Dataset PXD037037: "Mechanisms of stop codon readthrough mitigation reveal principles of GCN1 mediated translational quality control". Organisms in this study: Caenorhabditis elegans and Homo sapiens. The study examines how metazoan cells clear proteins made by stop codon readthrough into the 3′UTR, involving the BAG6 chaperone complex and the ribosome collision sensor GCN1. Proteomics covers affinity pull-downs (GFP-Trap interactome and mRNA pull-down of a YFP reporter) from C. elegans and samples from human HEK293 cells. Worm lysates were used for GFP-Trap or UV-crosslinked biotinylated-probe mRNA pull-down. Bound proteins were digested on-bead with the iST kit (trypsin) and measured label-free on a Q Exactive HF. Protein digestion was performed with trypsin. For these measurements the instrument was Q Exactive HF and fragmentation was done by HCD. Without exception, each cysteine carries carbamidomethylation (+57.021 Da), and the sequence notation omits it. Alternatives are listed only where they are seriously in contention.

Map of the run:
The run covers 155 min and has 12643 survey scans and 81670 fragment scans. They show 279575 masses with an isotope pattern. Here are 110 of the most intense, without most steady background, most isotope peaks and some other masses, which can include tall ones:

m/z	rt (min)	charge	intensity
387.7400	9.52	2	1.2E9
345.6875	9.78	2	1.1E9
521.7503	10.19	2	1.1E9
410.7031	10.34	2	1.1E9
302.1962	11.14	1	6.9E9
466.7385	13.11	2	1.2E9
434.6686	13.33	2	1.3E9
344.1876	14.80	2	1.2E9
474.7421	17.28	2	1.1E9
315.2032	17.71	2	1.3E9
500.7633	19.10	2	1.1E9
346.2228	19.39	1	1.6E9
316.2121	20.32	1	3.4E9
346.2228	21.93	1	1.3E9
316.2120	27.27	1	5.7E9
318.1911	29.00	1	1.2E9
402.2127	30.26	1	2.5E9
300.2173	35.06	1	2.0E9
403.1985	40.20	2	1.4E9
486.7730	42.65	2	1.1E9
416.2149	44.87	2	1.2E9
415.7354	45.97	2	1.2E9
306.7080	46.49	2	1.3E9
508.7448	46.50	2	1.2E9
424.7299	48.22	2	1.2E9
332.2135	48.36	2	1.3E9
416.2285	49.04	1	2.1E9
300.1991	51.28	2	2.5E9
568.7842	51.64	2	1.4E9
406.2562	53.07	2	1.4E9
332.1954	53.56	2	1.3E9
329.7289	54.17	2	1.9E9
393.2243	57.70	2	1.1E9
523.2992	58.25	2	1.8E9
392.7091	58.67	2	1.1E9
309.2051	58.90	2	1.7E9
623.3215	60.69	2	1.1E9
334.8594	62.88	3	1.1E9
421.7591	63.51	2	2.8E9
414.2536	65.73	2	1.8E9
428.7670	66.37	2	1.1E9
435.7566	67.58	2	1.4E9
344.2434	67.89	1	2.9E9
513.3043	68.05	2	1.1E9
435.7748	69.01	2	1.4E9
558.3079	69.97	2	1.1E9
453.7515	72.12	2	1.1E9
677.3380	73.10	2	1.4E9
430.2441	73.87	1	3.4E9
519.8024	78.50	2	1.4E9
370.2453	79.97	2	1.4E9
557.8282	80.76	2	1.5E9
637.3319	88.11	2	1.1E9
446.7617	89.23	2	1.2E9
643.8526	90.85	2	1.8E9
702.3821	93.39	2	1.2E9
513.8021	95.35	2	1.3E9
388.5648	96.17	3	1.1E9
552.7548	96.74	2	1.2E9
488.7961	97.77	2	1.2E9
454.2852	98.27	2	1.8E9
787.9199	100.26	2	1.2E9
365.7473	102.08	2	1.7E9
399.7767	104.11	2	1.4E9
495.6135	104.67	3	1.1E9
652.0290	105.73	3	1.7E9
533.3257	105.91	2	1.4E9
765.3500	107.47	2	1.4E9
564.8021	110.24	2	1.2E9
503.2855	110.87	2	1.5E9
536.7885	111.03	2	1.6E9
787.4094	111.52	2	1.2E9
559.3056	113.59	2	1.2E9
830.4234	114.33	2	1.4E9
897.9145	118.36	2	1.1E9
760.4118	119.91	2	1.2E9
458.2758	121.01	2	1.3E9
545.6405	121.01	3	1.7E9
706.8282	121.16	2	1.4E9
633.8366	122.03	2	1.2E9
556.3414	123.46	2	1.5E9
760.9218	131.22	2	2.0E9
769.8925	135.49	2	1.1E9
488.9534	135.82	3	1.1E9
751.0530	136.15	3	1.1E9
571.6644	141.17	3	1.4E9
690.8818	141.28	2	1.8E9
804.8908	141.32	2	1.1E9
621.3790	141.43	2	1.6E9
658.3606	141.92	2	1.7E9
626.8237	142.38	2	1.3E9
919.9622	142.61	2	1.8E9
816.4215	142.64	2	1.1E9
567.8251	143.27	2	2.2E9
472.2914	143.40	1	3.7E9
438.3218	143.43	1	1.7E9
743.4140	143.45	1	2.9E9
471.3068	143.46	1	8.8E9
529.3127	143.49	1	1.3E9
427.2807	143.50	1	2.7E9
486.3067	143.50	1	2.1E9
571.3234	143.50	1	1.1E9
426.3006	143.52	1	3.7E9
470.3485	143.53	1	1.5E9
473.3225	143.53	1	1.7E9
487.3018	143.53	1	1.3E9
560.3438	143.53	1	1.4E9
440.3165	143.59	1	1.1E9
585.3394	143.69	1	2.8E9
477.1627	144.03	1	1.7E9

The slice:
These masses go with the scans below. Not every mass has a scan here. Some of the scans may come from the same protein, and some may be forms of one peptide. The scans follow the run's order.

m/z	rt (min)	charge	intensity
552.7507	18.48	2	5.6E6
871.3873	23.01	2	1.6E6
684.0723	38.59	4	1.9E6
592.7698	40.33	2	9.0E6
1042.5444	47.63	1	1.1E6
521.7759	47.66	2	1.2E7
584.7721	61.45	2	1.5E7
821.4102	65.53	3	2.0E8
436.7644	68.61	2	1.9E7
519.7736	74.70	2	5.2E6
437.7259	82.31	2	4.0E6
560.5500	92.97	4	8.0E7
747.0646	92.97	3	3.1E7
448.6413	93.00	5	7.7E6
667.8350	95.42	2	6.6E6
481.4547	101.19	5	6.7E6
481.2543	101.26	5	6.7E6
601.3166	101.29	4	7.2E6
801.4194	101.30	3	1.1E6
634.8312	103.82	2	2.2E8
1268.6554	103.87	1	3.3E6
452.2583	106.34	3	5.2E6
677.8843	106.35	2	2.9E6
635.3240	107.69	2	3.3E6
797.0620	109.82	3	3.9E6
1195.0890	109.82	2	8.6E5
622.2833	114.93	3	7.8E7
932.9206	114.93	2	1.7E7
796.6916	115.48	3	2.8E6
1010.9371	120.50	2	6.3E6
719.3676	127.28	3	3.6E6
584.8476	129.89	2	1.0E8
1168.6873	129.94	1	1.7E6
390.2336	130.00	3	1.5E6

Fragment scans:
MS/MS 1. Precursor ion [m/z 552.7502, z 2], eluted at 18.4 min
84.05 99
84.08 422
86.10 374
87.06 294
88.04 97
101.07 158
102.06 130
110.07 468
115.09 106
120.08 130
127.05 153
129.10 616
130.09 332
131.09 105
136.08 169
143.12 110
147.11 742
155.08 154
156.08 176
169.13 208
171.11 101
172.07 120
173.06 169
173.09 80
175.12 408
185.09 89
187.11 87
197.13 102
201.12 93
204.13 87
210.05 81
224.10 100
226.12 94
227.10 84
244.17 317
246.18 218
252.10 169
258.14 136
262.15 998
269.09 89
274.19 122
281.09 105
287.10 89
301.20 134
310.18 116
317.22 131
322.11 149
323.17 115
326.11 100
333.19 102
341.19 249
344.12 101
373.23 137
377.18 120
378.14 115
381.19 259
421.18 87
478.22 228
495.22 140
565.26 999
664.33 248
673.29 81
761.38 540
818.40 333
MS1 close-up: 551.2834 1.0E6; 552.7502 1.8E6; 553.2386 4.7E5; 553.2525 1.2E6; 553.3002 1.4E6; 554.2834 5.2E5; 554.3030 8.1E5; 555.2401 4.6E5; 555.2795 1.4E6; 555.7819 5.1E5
Assigned peaks:
175.12,y(1) +R
262.15,y(2) +S
377.18,y(3) +D
478.22,y(4) +T
565.26,y(5) +S
664.33,y(6) +V
761.38,y(7) +P
381.19,y(7)++
818.40,y(8) +G
173.06,b(2) +GD
287.10,b(3) +N
344.12,b(4) +G
269.09,b(3)-H2O
326.11,b(4)-H2O
87.06,imm N
88.04,imm D
Best hit: GDNGPVSTDSR, secure

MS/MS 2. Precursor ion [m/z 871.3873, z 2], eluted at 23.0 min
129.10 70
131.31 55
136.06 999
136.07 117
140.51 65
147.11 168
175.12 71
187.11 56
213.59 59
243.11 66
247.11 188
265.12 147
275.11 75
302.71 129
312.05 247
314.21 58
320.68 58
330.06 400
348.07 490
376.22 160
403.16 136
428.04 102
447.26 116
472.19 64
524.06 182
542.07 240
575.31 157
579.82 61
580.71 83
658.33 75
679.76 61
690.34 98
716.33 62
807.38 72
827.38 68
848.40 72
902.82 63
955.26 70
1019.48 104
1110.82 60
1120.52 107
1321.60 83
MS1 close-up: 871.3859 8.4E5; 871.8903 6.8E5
Assigned peaks:
147.11,y(1) +K
376.22,y(4) +GAT
447.26,y(5) +A
575.31,y(7) +GA
690.34,y(8) +D
1019.48,y(12)
1120.52,y(13) +T
1321.60,y(15) +NS
129.10,y(1)-H2O
716.33,y(16)-H2O++
275.11,b(2)-H2O
403.16,b(3)-H2O
265.12,a(2)
136.07,imm Y
Best hit: EYQNSTGNSADGAAGATK, secure

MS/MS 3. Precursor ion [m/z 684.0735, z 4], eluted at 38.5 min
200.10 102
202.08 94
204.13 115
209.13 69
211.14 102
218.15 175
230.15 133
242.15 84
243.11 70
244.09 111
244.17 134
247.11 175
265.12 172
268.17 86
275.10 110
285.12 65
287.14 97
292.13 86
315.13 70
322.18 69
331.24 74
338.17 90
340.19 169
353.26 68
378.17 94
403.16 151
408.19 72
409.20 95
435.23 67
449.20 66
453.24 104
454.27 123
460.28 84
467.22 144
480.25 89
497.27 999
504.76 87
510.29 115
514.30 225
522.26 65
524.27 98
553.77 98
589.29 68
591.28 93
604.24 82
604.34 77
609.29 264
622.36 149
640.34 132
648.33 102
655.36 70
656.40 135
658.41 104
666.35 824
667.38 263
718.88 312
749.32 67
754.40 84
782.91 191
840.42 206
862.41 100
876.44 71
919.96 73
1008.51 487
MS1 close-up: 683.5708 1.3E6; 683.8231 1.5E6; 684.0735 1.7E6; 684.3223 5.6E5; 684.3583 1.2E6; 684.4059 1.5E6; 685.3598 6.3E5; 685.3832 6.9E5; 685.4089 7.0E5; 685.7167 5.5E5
Assigned peaks:
331.24,y(3) +AIK
460.28,y(4) +E
1008.51,y(9)
504.76,y(9)++
718.88,y(14)++
754.40,y(15)++ +A
782.91,y(16)++ +G
840.42,y(17)++ +D
275.10,b(2)-H2O
403.16,b(3)-H2O
604.24,b(5)-H2O
265.12,a(2)
200.10,GAA internal
244.09,ADG internal
315.13,NEA internal
Best hit: EYQNSTGNSADGAAGATKPNEAHEAIK via the M+2 peak, probable

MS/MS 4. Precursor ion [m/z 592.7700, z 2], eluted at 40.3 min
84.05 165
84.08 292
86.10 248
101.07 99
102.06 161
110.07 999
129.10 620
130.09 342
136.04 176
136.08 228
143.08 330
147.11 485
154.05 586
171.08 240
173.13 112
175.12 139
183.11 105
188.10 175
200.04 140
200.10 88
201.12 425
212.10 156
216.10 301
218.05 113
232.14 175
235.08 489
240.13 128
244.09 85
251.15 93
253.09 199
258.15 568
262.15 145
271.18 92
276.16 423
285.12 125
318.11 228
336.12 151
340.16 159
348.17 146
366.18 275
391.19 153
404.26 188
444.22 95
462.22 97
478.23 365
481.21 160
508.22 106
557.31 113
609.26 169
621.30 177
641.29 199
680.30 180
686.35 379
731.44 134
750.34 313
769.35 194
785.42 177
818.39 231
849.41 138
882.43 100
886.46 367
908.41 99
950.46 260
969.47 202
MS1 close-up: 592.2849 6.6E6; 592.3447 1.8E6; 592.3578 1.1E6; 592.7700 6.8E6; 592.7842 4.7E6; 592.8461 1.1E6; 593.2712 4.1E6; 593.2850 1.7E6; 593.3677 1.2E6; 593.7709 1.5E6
Assigned peaks:
175.12,y(1) +R
232.14,y(2) +G
508.22,y(4) +M[Oxidation]E
621.30,y(5) +I
750.34,y(6) +E
849.41,y(7) +V
950.46,y(8) +T
235.08,b(2) +SM[Oxidation]
336.12,b(3) +T
444.22,y(4)-CH4SO
557.31,y(5)-CH4SO
686.35,y(6)-CH4SO
785.42,y(7)-CH4SO
886.46,y(8)-CH4SO
171.08,b(2)-CH4SO
318.11,b(3)-H2O
84.05,imm E-H2O
86.10,imm L/I
102.06,imm E
Best hit: SM[Oxidation]TVEIM[Oxidation]EGR, secure
Probable co-eluting peptide: DLHDQLADEK, charge 2, m/z 592.29; its peaks: y(1) 147.11, y(2) 276.16, b(3) 366.18, y(4) 462.22, b(4) 481.21, b(5) 609.26, y(7) 818.39, b(8) 908.41

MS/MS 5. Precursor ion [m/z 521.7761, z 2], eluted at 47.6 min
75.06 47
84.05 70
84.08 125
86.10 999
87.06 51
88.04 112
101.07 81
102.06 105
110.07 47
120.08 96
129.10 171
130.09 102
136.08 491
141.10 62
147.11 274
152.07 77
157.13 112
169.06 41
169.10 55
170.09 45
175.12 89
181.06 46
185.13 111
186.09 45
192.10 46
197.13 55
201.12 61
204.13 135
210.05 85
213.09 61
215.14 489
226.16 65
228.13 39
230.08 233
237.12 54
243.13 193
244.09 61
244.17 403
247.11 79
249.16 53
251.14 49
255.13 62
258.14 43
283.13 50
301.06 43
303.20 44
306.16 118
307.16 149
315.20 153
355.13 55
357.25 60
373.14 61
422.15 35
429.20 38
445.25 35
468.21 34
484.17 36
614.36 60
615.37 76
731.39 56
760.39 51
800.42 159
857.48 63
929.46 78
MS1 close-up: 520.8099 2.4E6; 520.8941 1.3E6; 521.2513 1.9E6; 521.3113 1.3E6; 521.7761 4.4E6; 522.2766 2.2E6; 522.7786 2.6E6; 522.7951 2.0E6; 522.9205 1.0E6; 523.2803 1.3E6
Assigned peaks:
147.11,y(1) +K
244.17,y(2) +P
315.20,y(3) +A
800.42,y(7)
929.46,y(8) +E
243.13,b(2) +LE
129.10,y(1)-H2O
130.09,y(1)-NH3
226.16,y(2)-H2O
215.14,a(2)
355.13,EEN-H2O internal
373.14,EEN internal
84.05,imm E-H2O
84.08,imm K-NH3
86.10,imm L/I
87.06,imm N
102.06,imm E
Best hit: LEEENLAPK, secure

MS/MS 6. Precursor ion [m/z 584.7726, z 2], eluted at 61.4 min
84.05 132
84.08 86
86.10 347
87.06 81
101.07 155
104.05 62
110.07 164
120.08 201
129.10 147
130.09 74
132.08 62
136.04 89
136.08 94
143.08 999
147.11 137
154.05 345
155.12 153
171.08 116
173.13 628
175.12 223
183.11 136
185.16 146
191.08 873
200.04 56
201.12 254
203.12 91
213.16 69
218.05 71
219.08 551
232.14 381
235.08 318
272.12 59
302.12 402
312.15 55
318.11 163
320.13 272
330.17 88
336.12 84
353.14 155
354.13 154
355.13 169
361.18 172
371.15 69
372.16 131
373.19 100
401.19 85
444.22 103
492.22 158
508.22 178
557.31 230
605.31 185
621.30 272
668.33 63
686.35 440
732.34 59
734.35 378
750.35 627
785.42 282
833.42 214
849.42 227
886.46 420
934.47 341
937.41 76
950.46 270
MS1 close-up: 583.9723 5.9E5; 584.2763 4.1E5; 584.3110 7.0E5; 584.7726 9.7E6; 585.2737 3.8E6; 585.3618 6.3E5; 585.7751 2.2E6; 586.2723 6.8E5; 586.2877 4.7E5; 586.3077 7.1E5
Compared with scan 4, this peptide measures about 15.99 Da lighter. Shared peaks include that scan's y(1), y(2), y(4), y(5), y(6), y(7) and y(8). Moved by the same mass: scan 4's b(2) to 219.08, b(3) to 320.13.
Assigned peaks:
175.12,y(1) +R
232.14,y(2) +G
361.18,y(3) +E
508.22,y(4) +M[Oxidation]
621.30,y(5) +I
750.35,y(6) +E
849.42,y(7) +V
950.46,y(8) +T
219.08,b(2) +SM
320.13,b(3) +T
444.22,y(4)-CH4SO
557.31,y(5)-CH4SO
686.35,y(6)-CH4SO
732.34,y(6)-H2O
785.42,y(7)-CH4SO
886.46,y(8)-CH4SO
302.12,b(3)-H2O
401.19,b(4)-H2O
191.08,a(2)
312.15,TVE-H2O internal
330.17,TVE internal
84.05,imm E-H2O
86.10,imm L/I
104.05,imm M
Best hit: SMTVEIM[Oxidation]EGR, secure

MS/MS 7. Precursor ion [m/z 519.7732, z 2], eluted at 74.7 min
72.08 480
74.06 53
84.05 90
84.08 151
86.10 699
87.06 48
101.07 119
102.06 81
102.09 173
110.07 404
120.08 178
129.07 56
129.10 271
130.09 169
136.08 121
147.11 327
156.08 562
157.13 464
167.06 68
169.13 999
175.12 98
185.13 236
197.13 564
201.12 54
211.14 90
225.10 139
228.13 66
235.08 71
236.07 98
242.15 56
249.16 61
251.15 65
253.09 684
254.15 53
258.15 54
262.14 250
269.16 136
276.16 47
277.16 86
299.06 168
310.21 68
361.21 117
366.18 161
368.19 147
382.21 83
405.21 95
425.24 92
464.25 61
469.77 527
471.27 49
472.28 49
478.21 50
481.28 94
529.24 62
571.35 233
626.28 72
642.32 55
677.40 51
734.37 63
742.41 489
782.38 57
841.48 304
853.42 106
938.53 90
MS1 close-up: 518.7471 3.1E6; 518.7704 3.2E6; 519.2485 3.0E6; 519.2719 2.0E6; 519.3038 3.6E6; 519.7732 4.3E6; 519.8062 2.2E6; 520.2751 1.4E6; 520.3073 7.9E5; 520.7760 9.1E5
Assigned peaks:
156.08,y(1) +H
269.16,y(2) +L
253.09,b(2) +DH
366.18,b(3) +I
529.24,b(4) +Y
642.32,b(5) +L
251.15,y(2)-H2O
235.08,b(2)-H2O
225.10,a(2)
405.21,YLQ internal
84.05,imm Q-NH3
86.10,imm L/I
101.07,imm Q
110.07,imm H
136.08,imm Y
Best hit: DHIYLQLH, secure

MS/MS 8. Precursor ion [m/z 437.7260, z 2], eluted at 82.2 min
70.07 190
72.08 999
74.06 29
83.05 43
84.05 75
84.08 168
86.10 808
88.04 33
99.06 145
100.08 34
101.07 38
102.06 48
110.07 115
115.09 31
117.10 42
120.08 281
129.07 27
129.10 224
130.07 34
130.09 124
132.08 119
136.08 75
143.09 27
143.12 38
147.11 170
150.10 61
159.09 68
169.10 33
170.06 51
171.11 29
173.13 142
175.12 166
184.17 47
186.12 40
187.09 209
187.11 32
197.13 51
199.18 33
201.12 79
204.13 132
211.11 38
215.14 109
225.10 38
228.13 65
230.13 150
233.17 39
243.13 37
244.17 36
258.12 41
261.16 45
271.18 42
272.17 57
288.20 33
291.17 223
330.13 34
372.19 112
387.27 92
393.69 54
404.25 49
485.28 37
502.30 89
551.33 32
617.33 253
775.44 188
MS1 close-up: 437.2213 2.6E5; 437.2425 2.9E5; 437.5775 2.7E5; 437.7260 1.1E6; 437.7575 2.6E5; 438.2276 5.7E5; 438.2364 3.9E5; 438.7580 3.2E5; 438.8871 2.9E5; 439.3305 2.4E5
Assigned peaks:
175.12,y(1) +R
288.20,y(2) +I
387.27,y(3) +V
502.30,y(4) +D
617.33,y(5) +D
258.12,b(2) +AW
271.18,y(2)-NH3
485.28,y(4)-NH3
393.69,y(6)-NH3++
230.13,a(2)
330.13,DDV internal
72.08,imm V
86.10,imm L/I
88.04,imm D
159.09,imm W
Best hit: AWDDVIR, secure

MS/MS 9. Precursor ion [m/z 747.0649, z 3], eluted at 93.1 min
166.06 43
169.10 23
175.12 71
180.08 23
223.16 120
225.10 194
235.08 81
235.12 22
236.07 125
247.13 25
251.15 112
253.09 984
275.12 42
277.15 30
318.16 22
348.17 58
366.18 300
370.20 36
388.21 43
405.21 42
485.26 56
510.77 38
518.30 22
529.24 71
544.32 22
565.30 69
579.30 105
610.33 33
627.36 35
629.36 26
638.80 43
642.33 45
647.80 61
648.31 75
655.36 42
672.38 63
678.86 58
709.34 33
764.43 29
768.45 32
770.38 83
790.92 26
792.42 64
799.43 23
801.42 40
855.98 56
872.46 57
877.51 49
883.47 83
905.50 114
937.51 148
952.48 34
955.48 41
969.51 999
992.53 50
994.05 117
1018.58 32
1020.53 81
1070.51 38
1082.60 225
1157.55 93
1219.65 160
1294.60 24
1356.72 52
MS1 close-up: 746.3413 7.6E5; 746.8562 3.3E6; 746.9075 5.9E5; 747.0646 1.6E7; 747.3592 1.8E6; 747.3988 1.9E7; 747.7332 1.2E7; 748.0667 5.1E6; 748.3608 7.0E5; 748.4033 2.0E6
Against scan 7, the neutral mass is about 1200.64 Da heavier. Shared peaks include that scan's b(2), b(3), b(4) and b(5). Shifted by that mass: that scan's y(1) to 1356.72 (y(11) here).
Assigned peaks:
175.12,y(1) +R
544.32,y(4) +LQQ
672.38,y(5) +Q
801.42,y(6) +E
872.46,y(7) +A
969.51,y(8) +P
485.26,y(8)++
1082.60,y(9) +L
1219.65,y(10) +H
610.33,y(10)++
1356.72,y(11) +H
678.86,y(11)++
799.43,y(13)++ +QL
855.98,y(14)++ +L
937.51,y(15)++ +Y
994.05,y(16)++ +I
253.09,b(2) +DH
366.18,b(3) +I
529.24,b(4) +Y
642.33,b(5) +L
770.38,b(6) +Q
883.47,b(7) +L
1020.53,b(8) +H
510.77,b(8)++
579.30,b(9)++ +H
952.48,y(8)-NH3
790.92,y(13)-NH3++
235.08,b(2)-H2O
348.17,b(3)-H2O
225.10,a(2)
992.53,a(8)
169.10,PA internal
223.16,HI-CO internal
247.13,HH-CO internal
251.15,HI internal
275.12,HH internal
277.15,IY internal
388.21,LHH internal
405.21,YLQ internal
518.30,IYLQ internal
Best hit: DHIYLQLHHLPAEQLQQR, secure

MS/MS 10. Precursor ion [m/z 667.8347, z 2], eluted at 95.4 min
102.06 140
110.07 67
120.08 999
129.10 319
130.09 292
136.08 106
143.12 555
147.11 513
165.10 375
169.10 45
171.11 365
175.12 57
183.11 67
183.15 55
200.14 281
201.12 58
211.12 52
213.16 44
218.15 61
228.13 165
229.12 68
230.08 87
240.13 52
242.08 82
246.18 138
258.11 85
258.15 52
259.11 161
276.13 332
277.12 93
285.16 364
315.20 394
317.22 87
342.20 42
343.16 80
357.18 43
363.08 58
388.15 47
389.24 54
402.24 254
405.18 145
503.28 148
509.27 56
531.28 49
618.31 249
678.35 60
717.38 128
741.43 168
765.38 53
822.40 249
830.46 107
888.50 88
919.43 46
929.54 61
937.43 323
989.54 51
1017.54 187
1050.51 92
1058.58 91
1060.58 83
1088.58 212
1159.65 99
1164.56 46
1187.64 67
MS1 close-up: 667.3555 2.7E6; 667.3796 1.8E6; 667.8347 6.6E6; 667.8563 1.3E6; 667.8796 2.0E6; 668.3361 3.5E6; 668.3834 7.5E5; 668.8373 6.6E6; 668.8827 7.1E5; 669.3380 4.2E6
Assigned peaks:
147.11,y(1) +K
218.15,y(2) +A
315.20,y(3) +P
402.24,y(4) +S
531.28,y(5) +E
678.35,y(6) +F
765.38,y(7) +S
822.40,y(8) +G
937.43,y(9) +D
1050.51,y(10) +L
1164.56,y(11) +N
171.11,b(2) +GL
285.16,b(3) +N
129.10,y(1)-H2O
130.09,y(1)-NH3
200.14,y(2)-H2O
201.12,y(2)-NH3
143.12,a(2)
169.10,PA internal
228.13,LN internal
229.12,LD internal
343.16,NLD internal
102.06,imm E
120.08,imm F
Best hit: GLNLDGSFESPAK, secure
Probable co-eluting peptide: ARLGLTEFEAVK, charge 2, m/z 667.38; its peaks: y(2) 246.18, y(3) 317.22, b(7) 741.43, b(8) 888.50, b(9) 1017.54, b(10) 1088.58, b(11) 1187.64

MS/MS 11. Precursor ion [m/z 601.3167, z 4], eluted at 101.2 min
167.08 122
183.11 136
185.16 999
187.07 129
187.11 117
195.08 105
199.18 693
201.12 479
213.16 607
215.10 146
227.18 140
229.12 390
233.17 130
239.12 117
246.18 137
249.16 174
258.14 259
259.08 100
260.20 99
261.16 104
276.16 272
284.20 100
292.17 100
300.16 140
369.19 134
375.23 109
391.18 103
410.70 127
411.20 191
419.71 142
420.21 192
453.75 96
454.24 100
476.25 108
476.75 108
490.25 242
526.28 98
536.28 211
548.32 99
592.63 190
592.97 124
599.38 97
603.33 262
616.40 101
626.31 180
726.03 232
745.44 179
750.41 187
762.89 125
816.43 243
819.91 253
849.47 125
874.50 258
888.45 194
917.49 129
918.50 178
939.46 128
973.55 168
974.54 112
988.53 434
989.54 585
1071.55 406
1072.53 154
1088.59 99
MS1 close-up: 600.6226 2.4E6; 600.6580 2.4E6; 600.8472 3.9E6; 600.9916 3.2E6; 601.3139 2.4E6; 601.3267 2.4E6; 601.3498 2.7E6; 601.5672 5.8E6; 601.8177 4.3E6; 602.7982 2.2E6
Assigned peaks:
246.18,y(2) +VK
375.23,y(3) +E
1071.55,y(9)
536.28,y(9)++
819.91,y(13)++
888.45,y(14)++ +H
592.63,y(14)+++
626.31,y(15)+++ +T
726.03,y(18)+++ +DAL
227.18,b(2) +LI
199.18,a(2)
300.16,IDA internal
Best hit: LIDALTHFEYKPDQAREEVK, probable

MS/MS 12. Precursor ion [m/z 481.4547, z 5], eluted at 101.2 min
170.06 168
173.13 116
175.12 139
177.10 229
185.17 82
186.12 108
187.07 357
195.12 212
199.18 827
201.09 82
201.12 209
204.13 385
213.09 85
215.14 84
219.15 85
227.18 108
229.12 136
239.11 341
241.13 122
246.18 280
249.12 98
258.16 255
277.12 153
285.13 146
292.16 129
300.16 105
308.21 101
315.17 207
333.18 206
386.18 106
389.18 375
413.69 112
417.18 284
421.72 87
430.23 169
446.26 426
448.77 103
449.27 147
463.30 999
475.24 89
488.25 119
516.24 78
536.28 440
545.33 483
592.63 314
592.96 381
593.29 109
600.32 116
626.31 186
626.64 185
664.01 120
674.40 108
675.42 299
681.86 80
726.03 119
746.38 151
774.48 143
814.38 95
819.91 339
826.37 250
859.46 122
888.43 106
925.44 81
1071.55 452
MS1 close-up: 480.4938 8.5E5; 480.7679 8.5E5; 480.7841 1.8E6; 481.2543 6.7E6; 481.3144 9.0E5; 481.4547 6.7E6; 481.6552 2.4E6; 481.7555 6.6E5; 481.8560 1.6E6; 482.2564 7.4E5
Assigned peaks:
246.18,y(2) +VK
859.46,y(7)
430.23,y(7)++
1071.55,y(9) +PD
536.28,y(9)++
600.32,y(10)++ +K
681.86,y(11)++ +Y
746.38,y(12)++ +E
819.91,y(13)++ +F
888.43,y(14)++ +H
592.63,y(14)+++
626.31,y(15)+++ +T
664.01,y(16)+++ +L
726.03,y(18)+++ +DA
227.18,b(2) +LI
421.72,y(7)-NH3++
199.18,a(2)
300.16,IDA internal
386.18,THF internal
592.96,y(14)+++ M+1
Best hit: LIDALTHFEYKPDQAREEVK via the M+1 peak, secure

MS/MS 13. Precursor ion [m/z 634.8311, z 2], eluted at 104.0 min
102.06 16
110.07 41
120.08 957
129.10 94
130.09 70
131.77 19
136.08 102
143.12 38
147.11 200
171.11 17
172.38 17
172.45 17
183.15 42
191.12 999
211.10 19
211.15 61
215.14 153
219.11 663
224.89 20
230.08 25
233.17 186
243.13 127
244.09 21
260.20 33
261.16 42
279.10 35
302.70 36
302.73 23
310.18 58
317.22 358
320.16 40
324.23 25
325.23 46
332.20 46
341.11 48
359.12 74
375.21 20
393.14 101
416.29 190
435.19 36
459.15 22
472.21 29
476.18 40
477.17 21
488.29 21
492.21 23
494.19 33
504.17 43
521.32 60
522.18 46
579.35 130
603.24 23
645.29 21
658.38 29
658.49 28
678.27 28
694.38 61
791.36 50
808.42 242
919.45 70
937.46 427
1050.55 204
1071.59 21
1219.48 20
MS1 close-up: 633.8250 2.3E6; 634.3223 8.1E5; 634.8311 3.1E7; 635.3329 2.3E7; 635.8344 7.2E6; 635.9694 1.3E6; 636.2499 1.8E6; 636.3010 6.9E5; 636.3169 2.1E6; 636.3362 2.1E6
Assigned peaks:
147.11,y(1) +K
260.20,y(2) +I
317.22,y(3) +G
416.29,y(4) +V
579.35,y(5) +Y
694.38,y(6) +D
808.42,y(7) +N
937.46,y(8) +E
1050.55,y(9) +I
219.11,b(2) +AF
332.20,b(3) +I
129.10,y(1)-H2O
130.09,y(1)-NH3
919.45,y(8)-H2O
191.12,a(2)
143.12,GI-CO internal
171.11,GI internal
215.14,IE-CO internal
230.08,ND internal
233.17,FI-CO internal
243.13,IE internal
244.09,EN internal
261.16,FI internal
279.10,DY internal
320.16,YVG internal
341.11,END-H2O internal
359.12,END internal
393.14,NDY internal
435.19,DYVG internal
472.21,IEND internal
492.21,NDYV internal
522.18,ENDY internal
102.06,imm E
120.08,imm F
136.08,imm Y
Best hit: AFIENDYVGIK, secure

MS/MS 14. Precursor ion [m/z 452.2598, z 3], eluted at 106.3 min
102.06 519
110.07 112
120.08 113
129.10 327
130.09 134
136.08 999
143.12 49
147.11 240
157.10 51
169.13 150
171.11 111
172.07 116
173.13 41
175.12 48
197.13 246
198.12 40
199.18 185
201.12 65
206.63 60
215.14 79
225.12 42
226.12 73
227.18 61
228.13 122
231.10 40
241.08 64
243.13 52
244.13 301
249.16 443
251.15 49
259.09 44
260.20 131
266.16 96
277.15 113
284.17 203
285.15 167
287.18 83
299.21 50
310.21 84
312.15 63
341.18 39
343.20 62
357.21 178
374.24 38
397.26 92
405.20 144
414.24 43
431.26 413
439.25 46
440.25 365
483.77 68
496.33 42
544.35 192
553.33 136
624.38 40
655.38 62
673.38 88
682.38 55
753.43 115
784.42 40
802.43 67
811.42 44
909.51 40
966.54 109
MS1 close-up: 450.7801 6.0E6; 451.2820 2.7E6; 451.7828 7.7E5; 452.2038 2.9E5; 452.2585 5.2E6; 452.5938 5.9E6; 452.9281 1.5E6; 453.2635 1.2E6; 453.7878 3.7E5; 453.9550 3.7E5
Assigned peaks:
147.11,y(1) +K
260.20,y(2) +L
374.24,y(3) +N
431.26,y(4) +G
544.35,y(5) +L
673.38,y(6) +E
802.43,y(7) +E
244.13,b(2) +KD
341.18,b(3) +P
440.25,b(4) +V
553.33,b(5) +L
682.38,b(6) +E
811.42,b(7) +E
129.10,y(1)-H2O
130.09,y(1)-NH3
357.21,y(3)-NH3
414.24,y(4)-NH3
655.38,y(6)-H2O
784.42,y(7)-H2O
226.12,b(2)-H2O
285.15,LGN internal
310.21,PVL internal
312.15,DPV internal
439.25,PVLE internal
102.06,imm E
Best hit: KDPVLEELGNLK, secure
Probable co-eluting peptide: YLLGGVEQVIHK, charge 3, m/z 452.60; its peaks: b(2) 277.15, y(2) 284.17, y(3) 397.26, y(4) 496.33, y(5) 624.38, y(6) 753.43, y(8) 909.51, y(9) 966.54

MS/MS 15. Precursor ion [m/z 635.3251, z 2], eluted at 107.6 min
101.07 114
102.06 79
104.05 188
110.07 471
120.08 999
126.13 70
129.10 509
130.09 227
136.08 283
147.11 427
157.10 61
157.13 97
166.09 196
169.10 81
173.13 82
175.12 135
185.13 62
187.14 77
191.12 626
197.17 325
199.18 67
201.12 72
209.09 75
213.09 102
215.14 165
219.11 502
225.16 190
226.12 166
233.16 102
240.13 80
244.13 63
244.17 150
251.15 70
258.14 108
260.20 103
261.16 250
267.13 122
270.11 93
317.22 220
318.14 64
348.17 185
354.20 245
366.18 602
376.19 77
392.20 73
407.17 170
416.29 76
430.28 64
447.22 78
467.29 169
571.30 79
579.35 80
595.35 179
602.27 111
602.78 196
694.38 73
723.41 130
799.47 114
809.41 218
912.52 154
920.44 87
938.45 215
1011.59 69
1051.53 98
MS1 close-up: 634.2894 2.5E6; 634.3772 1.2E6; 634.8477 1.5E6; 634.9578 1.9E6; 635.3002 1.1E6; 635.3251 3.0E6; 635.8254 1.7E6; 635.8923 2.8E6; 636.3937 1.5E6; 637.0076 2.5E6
Compared with scan 13, the neutral mass is about 0.99 Da heavier. Recurring here: that scan's b(2), y(1), y(2), y(3), y(4), y(5) and y(6). Shifted by that mass: that scan's y(7) to 809.41, y(8) to 938.45, y(9) to 1051.53.
Assigned peaks:
147.11,y(1) +K
260.20,y(2) +I
317.22,y(3) +G
416.29,y(4) +V
579.35,y(5) +Y
694.38,y(6) +D
809.41,y(7) +N[Deamidated]
938.45,y(8) +E
1051.53,y(9) +I
219.11,b(2) +AF
129.10,y(1)-H2O
130.09,y(1)-NH3
920.44,y(8)-H2O
191.12,a(2)
102.06,imm E
120.08,imm F
136.08,imm Y
Best hit: AFIEN[Deamidated]DYVGIK, secure

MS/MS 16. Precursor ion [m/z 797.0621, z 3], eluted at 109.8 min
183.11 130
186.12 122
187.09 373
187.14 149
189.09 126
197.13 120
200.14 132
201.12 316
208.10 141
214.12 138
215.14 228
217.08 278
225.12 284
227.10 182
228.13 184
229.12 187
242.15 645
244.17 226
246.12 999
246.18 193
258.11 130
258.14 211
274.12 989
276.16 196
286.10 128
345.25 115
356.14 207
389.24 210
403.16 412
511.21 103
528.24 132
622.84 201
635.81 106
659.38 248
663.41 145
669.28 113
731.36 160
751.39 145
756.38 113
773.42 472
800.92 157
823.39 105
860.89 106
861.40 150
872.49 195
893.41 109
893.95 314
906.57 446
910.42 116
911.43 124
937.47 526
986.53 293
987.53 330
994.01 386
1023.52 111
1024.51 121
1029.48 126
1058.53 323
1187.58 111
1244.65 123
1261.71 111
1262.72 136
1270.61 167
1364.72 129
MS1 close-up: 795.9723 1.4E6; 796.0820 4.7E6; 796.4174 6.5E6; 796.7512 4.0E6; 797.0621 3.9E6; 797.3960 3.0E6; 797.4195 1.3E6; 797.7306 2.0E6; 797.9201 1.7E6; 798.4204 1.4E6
Assigned peaks:
276.16,y(2) +EK
389.24,y(3) +L
1244.65,y(10)
622.84,y(10)++
751.39,y(13)++ +AAD
800.92,y(14)++ +V
893.95,y(16)++ +GE
937.47,y(17)++ +S
994.01,y(18)++ +L
1058.53,y(19)++ +E
274.12,b(2) +SW
403.16,b(3) +E
258.14,y(2)-H2O
246.12,a(2)
258.11,AAD internal
Best hit: SWELSGEVAADQRDQNTLLEK, probable
Probable co-eluting peptide: LQESEVHSIYTLNVNGQEVVK, charge 3, m/z 796.08; its peaks: b(2) 242.15, y(2) 246.18, y(3) 345.25, y(6) 659.38, y(7) 773.42, b(7) 823.39, y(8) 872.49, b(8) 910.42, y(9) 986.53, b(9) 1023.52

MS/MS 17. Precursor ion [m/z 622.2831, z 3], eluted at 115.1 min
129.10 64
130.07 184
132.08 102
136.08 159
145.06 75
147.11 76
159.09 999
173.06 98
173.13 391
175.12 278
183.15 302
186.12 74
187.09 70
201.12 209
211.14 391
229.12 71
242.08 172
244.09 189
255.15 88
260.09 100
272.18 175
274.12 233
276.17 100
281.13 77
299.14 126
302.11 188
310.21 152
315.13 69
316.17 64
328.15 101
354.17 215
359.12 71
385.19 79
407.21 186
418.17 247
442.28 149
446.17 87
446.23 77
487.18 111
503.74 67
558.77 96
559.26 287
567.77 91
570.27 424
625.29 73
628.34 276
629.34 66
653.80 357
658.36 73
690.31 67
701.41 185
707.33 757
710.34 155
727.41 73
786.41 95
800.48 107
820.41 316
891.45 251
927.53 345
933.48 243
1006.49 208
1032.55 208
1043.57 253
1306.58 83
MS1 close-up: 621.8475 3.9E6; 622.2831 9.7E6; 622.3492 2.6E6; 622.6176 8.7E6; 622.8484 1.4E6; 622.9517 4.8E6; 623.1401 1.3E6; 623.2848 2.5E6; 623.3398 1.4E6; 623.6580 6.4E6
Assigned peaks:
175.12,y(1) +R
276.17,y(2) +T
407.21,y(3) +M
570.27,y(4) +Y
707.33,y(5) +H
354.17,y(5)++
820.41,y(6) +I
891.45,y(7) +A
446.23,y(7)++
1006.49,y(8) +D
503.74,y(8)++
567.77,y(9)++ +Q
625.29,y(10)++ +D
1306.58,y(11) +G
653.80,y(11)++
710.34,y(12)++ +L
145.06,b(2) +GS
260.09,b(3) +D
446.17,b(4) +W
690.31,y(5)-NH3
558.77,y(9)-H2O++
242.08,b(3)-H2O
418.17,a(4)
173.06,GD internal
244.09,DQ internal
274.12,DW-CO internal
302.11,DW internal
315.13,QDA internal
359.12,DQD internal
136.08,imm Y
159.09,imm W
Best hit: GSDWLGDQDAIHYMTR, secure

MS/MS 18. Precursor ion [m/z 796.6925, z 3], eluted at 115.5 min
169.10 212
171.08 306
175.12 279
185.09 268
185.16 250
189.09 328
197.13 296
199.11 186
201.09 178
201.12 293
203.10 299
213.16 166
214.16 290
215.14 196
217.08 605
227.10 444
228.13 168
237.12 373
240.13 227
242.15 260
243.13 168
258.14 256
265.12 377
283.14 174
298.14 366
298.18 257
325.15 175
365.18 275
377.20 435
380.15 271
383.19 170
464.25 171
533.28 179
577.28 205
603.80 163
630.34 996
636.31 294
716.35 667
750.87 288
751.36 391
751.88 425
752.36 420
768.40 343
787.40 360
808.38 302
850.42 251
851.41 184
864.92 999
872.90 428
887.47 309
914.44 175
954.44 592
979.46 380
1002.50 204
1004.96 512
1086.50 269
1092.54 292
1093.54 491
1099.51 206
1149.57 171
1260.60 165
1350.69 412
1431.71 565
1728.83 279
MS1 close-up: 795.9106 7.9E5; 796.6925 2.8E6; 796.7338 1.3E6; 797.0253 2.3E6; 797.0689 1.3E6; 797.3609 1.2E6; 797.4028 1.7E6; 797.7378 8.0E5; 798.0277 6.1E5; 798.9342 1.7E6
Assigned peaks:
377.20,y(3) +TEK
577.28,y(5) +AE
1149.57,y(10)
603.80,y(11)++ +G
750.87,y(13)++ +FF
808.38,y(14)++ +D
872.90,y(15)++ +E
954.44,y(16)++ +Y
1004.96,y(17)++ +T
1086.50,y(18)++ +Y
217.08,b(2) +TD
380.15,b(3) +Y
258.14,y(2)-H2O
189.09,a(2)
Best hit: TDYTYEDFFGSRETVAETEK, secure
Probable co-eluting peptide: TTISASVPEAPANFDEKPPFNR, charge 3, m/z 796.73; its peaks: b(2) 203.10, y(4) 533.28, y(5) 630.34, y(8) 1002.50, y(12) 1431.71, y(15) 1728.83

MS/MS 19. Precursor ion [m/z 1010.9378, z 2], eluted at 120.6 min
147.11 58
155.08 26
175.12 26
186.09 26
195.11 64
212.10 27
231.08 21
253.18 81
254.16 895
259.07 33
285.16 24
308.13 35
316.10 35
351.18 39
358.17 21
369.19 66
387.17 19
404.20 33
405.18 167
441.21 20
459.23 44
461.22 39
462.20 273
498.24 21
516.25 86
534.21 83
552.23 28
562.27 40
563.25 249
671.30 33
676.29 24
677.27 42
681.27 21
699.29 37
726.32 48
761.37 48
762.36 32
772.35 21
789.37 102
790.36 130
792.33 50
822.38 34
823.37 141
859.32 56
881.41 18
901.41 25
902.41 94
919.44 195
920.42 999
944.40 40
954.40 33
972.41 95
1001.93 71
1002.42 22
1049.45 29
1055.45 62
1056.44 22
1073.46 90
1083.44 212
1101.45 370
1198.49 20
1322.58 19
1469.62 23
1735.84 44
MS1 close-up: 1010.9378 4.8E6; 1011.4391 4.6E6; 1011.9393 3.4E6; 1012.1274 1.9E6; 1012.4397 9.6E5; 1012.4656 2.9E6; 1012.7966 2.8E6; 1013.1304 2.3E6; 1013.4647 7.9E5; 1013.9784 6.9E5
Assigned peaks: -
Best hit: no confident match

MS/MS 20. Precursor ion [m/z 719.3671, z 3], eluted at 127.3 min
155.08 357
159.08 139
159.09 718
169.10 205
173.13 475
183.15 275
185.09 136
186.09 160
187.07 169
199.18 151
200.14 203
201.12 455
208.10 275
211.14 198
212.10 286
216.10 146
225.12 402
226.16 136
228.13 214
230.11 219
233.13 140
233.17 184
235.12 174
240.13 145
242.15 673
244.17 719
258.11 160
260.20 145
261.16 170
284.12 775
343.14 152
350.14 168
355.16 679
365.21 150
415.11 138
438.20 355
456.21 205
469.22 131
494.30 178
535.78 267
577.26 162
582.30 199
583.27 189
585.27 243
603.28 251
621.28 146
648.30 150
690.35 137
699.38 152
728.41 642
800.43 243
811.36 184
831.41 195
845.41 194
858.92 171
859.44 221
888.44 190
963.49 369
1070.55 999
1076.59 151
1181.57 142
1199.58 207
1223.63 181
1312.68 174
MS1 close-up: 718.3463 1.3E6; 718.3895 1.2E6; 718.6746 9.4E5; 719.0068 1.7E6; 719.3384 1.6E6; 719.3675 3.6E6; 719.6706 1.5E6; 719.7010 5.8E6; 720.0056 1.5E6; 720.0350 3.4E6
Assigned peaks:
260.20,y(2) +LK
494.30,y(4) +AY
728.41,y(6) +PH
859.44,y(7) +M
1070.55,y(9) +PN
535.78,y(9)++
1199.58,y(10) +E
1312.68,y(11) +L
242.15,b(2) +LQ
1181.57,y(10)-H2O
225.12,b(2)-NH3
858.92,b(16)-NH3++
258.11,GEA internal
284.12,PGE internal
343.14,PNM internal
355.16,PGEA internal
456.21,PGEAT internal
469.22,PHAY internal
582.30,PHAYL internal
603.28,PGEATF internal
Best hit: LQPGEATFLEPNMPHAYLK, probable

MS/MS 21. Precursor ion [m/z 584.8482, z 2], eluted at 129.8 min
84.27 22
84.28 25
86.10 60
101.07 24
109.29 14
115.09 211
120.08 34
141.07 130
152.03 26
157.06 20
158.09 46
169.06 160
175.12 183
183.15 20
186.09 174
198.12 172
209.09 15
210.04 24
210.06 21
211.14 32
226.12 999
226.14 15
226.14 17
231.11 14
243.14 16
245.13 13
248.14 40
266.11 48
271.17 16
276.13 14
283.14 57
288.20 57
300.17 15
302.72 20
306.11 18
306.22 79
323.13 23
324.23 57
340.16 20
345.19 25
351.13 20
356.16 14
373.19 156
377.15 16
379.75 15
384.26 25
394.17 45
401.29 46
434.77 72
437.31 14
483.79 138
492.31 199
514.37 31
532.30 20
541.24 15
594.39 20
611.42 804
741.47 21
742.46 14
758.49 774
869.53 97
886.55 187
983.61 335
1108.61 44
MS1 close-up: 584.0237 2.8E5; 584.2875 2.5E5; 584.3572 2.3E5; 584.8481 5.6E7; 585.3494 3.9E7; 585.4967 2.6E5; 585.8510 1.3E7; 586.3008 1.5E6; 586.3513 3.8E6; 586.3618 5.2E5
Assigned peaks:
175.12,y(1) +R
288.20,y(2) +I
401.29,y(3) +L
514.37,y(4) +I
611.42,y(5) +P
306.22,y(5)++
758.49,y(6) +F
379.75,y(6)++
886.55,y(7) +Q
983.61,y(8) +P
492.31,y(8)++
186.09,b(2) +AN
283.14,b(3) +P
271.17,y(2)-NH3
384.26,y(3)-NH3
594.39,y(5)-NH3
741.47,y(6)-NH3
869.53,y(7)-NH3
483.79,y(8)-NH3++
169.06,b(2)-NH3
266.11,b(3)-NH3
394.17,b(4)-NH3
541.24,b(5)-NH3
158.09,a(2)
183.15,PI-CO internal
198.12,PQ-CO internal
211.14,PI internal
226.12,PQ internal
245.13,FP internal
248.14,QF-CO internal
276.13,QF internal
324.23,PIL internal
340.16,NPQ internal
373.19,PQF internal
437.31,PILI internal
86.10,imm L/I
101.07,imm Q
120.08,imm F
Best hit: ANPQFPILIR, secure

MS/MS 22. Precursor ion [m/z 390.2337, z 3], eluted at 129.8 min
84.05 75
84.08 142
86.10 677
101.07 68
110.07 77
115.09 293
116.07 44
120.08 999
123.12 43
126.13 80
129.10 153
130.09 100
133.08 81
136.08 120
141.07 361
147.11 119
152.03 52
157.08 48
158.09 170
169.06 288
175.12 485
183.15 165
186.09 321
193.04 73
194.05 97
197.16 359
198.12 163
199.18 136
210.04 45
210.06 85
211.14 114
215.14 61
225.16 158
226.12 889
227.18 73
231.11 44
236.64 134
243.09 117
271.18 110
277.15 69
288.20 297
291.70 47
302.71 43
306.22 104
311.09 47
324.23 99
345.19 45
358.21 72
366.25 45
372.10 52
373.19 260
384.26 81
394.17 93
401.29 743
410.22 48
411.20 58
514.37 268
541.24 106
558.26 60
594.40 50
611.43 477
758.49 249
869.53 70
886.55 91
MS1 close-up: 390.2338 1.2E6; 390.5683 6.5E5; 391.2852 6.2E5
The same neutral mass as scan 21, in a different charge state and at about the same time. The peaks in common include that scan's y(1), y(2), y(3), y(4), y(5), y(5)++, y(6) and y(7).
Assigned peaks:
175.12,y(1) +R
288.20,y(2) +I
401.29,y(3) +L
514.37,y(4) +I
611.43,y(5) +P
306.22,y(5)++
758.49,y(6) +F
886.55,y(7) +Q
186.09,b(2) +AN
411.20,b(4) +PQ
558.26,b(5) +F
271.18,y(2)-NH3
384.26,y(3)-NH3
594.40,y(5)-NH3
869.53,y(7)-NH3
169.06,b(2)-NH3
394.17,b(4)-NH3
541.24,b(5)-NH3
158.09,a(2)
183.15,PI-CO internal
198.12,PQ-CO internal
199.18,IL-CO internal
211.14,PI internal
226.12,PQ internal
227.18,IL internal
324.23,PIL internal
358.21,FPI internal
373.19,PQF internal
84.05,imm Q-NH3
86.10,imm L/I
101.07,imm Q
120.08,imm F
Best hit: ANPQFPILIR, secure

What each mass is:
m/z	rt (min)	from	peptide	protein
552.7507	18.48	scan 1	GDNGPVSTDSR	immp-1
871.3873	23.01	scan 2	EYQNSTGNSADGAAGATK	U3 small nucleolar ribonucleoprotein protein MPP10 (Q9XW58)
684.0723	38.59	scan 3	EYQNSTGNSADGAAGATKPNEAHEAIK via the M+2 peak	U3 small nucleolar ribonucleoprotein protein MPP10 (Q9XW58)
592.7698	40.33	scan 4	SM[Oxidation]TVEIM[Oxidation]EGR	sdha-1
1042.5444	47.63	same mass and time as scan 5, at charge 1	LEEENLAPK	U3 small nucleolar ribonucleoprotein protein MPP10 (Q9XW58)
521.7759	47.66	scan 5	LEEENLAPK	U3 small nucleolar ribonucleoprotein protein MPP10 (Q9XW58)
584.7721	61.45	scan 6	SMTVEIM[Oxidation]EGR	sdha-1
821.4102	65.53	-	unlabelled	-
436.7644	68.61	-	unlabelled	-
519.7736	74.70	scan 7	DHIYLQLH	sdha-1
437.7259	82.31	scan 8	AWDDVIR	U3 small nucleolar ribonucleoprotein protein MPP10 (Q9XW58)
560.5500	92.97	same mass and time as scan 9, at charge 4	DHIYLQLHHLPAEQLQQR	sdha-1
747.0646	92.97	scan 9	DHIYLQLHHLPAEQLQQR	sdha-1
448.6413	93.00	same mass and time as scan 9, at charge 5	DHIYLQLHHLPAEQLQQR	sdha-1
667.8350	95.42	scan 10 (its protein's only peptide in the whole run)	GLNLDGSFESPAK	snf-3 (rests on one peptide)
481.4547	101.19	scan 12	LIDALTHFEYKPDQAREEVK via the M+1 peak	U3 small nucleolar ribonucleoprotein protein MPP10 (Q9XW58)
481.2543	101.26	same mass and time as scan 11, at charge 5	LIDALTHFEYKPDQAREEVK	U3 small nucleolar ribonucleoprotein protein MPP10 (Q9XW58)
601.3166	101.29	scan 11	LIDALTHFEYKPDQAREEVK	U3 small nucleolar ribonucleoprotein protein MPP10 (Q9XW58)
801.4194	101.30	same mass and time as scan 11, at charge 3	LIDALTHFEYKPDQAREEVK	U3 small nucleolar ribonucleoprotein protein MPP10 (Q9XW58)
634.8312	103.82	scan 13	AFIENDYVGIK	ndua-2
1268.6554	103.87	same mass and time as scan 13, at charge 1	AFIENDYVGIK	ndua-2
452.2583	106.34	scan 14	KDPVLEELGNLK	AAA domain-containing protein (Q9N5T2)
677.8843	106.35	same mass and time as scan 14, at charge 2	KDPVLEELGNLK	AAA domain-containing protein (Q9N5T2)
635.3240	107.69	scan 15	AFIEN[Deamidated]DYVGIK	ndua-2
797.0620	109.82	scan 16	SWELSGEVAADQRDQNTLLEK	U3 small nucleolar ribonucleoprotein protein MPP10 (Q9XW58)
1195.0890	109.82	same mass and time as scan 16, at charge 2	SWELSGEVAADQRDQNTLLEK	U3 small nucleolar ribonucleoprotein protein MPP10 (Q9XW58)
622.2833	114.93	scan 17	GSDWLGDQDAIHYMTR	sdha-1
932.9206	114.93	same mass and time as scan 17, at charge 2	GSDWLGDQDAIHYMTR	sdha-1
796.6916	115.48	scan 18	TDYTYEDFFGSRETVAETEK	U3 small nucleolar ribonucleoprotein protein MPP10 (Q9XW58)
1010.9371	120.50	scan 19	unlabelled	-
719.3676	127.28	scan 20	LQPGEATFLEPNMPHAYLK	ZK632.4
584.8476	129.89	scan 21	ANPQFPILIR	ndua-2
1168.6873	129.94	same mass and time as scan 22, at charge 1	ANPQFPILIR	ndua-2
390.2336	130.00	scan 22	ANPQFPILIR	ndua-2

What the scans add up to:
- Scans 2, 3, 5, 8, 11, 12, 16 and 18: 7 peptides of U3 small nucleolar ribonucleoprotein protein MPP10 (CELE_Y75B8A.7, Q9XW58). These scans cover residues 236-255, 350-379, 413-419, 452-478 and 487-506 of its 648 residues.
- Scans 4, 6, 7, 9 and 17: 4 peptides of Succinate dehydrogenase [ubiquinone] flavoprotein subunit, mitochondrial (sdha-1, Q09508). These scans cover residues 110-125, 327-336 and 343-360 of its 646 residues.
- Scans 13, 15, 21 and 22: 2 peptides of NADH dehydrogenase [ubiquinone] 1 alpha subcomplex subunit 2 (ndua-2, Q9XWG2). These scans cover residues 29-39 and 41-50 of its 92 residues.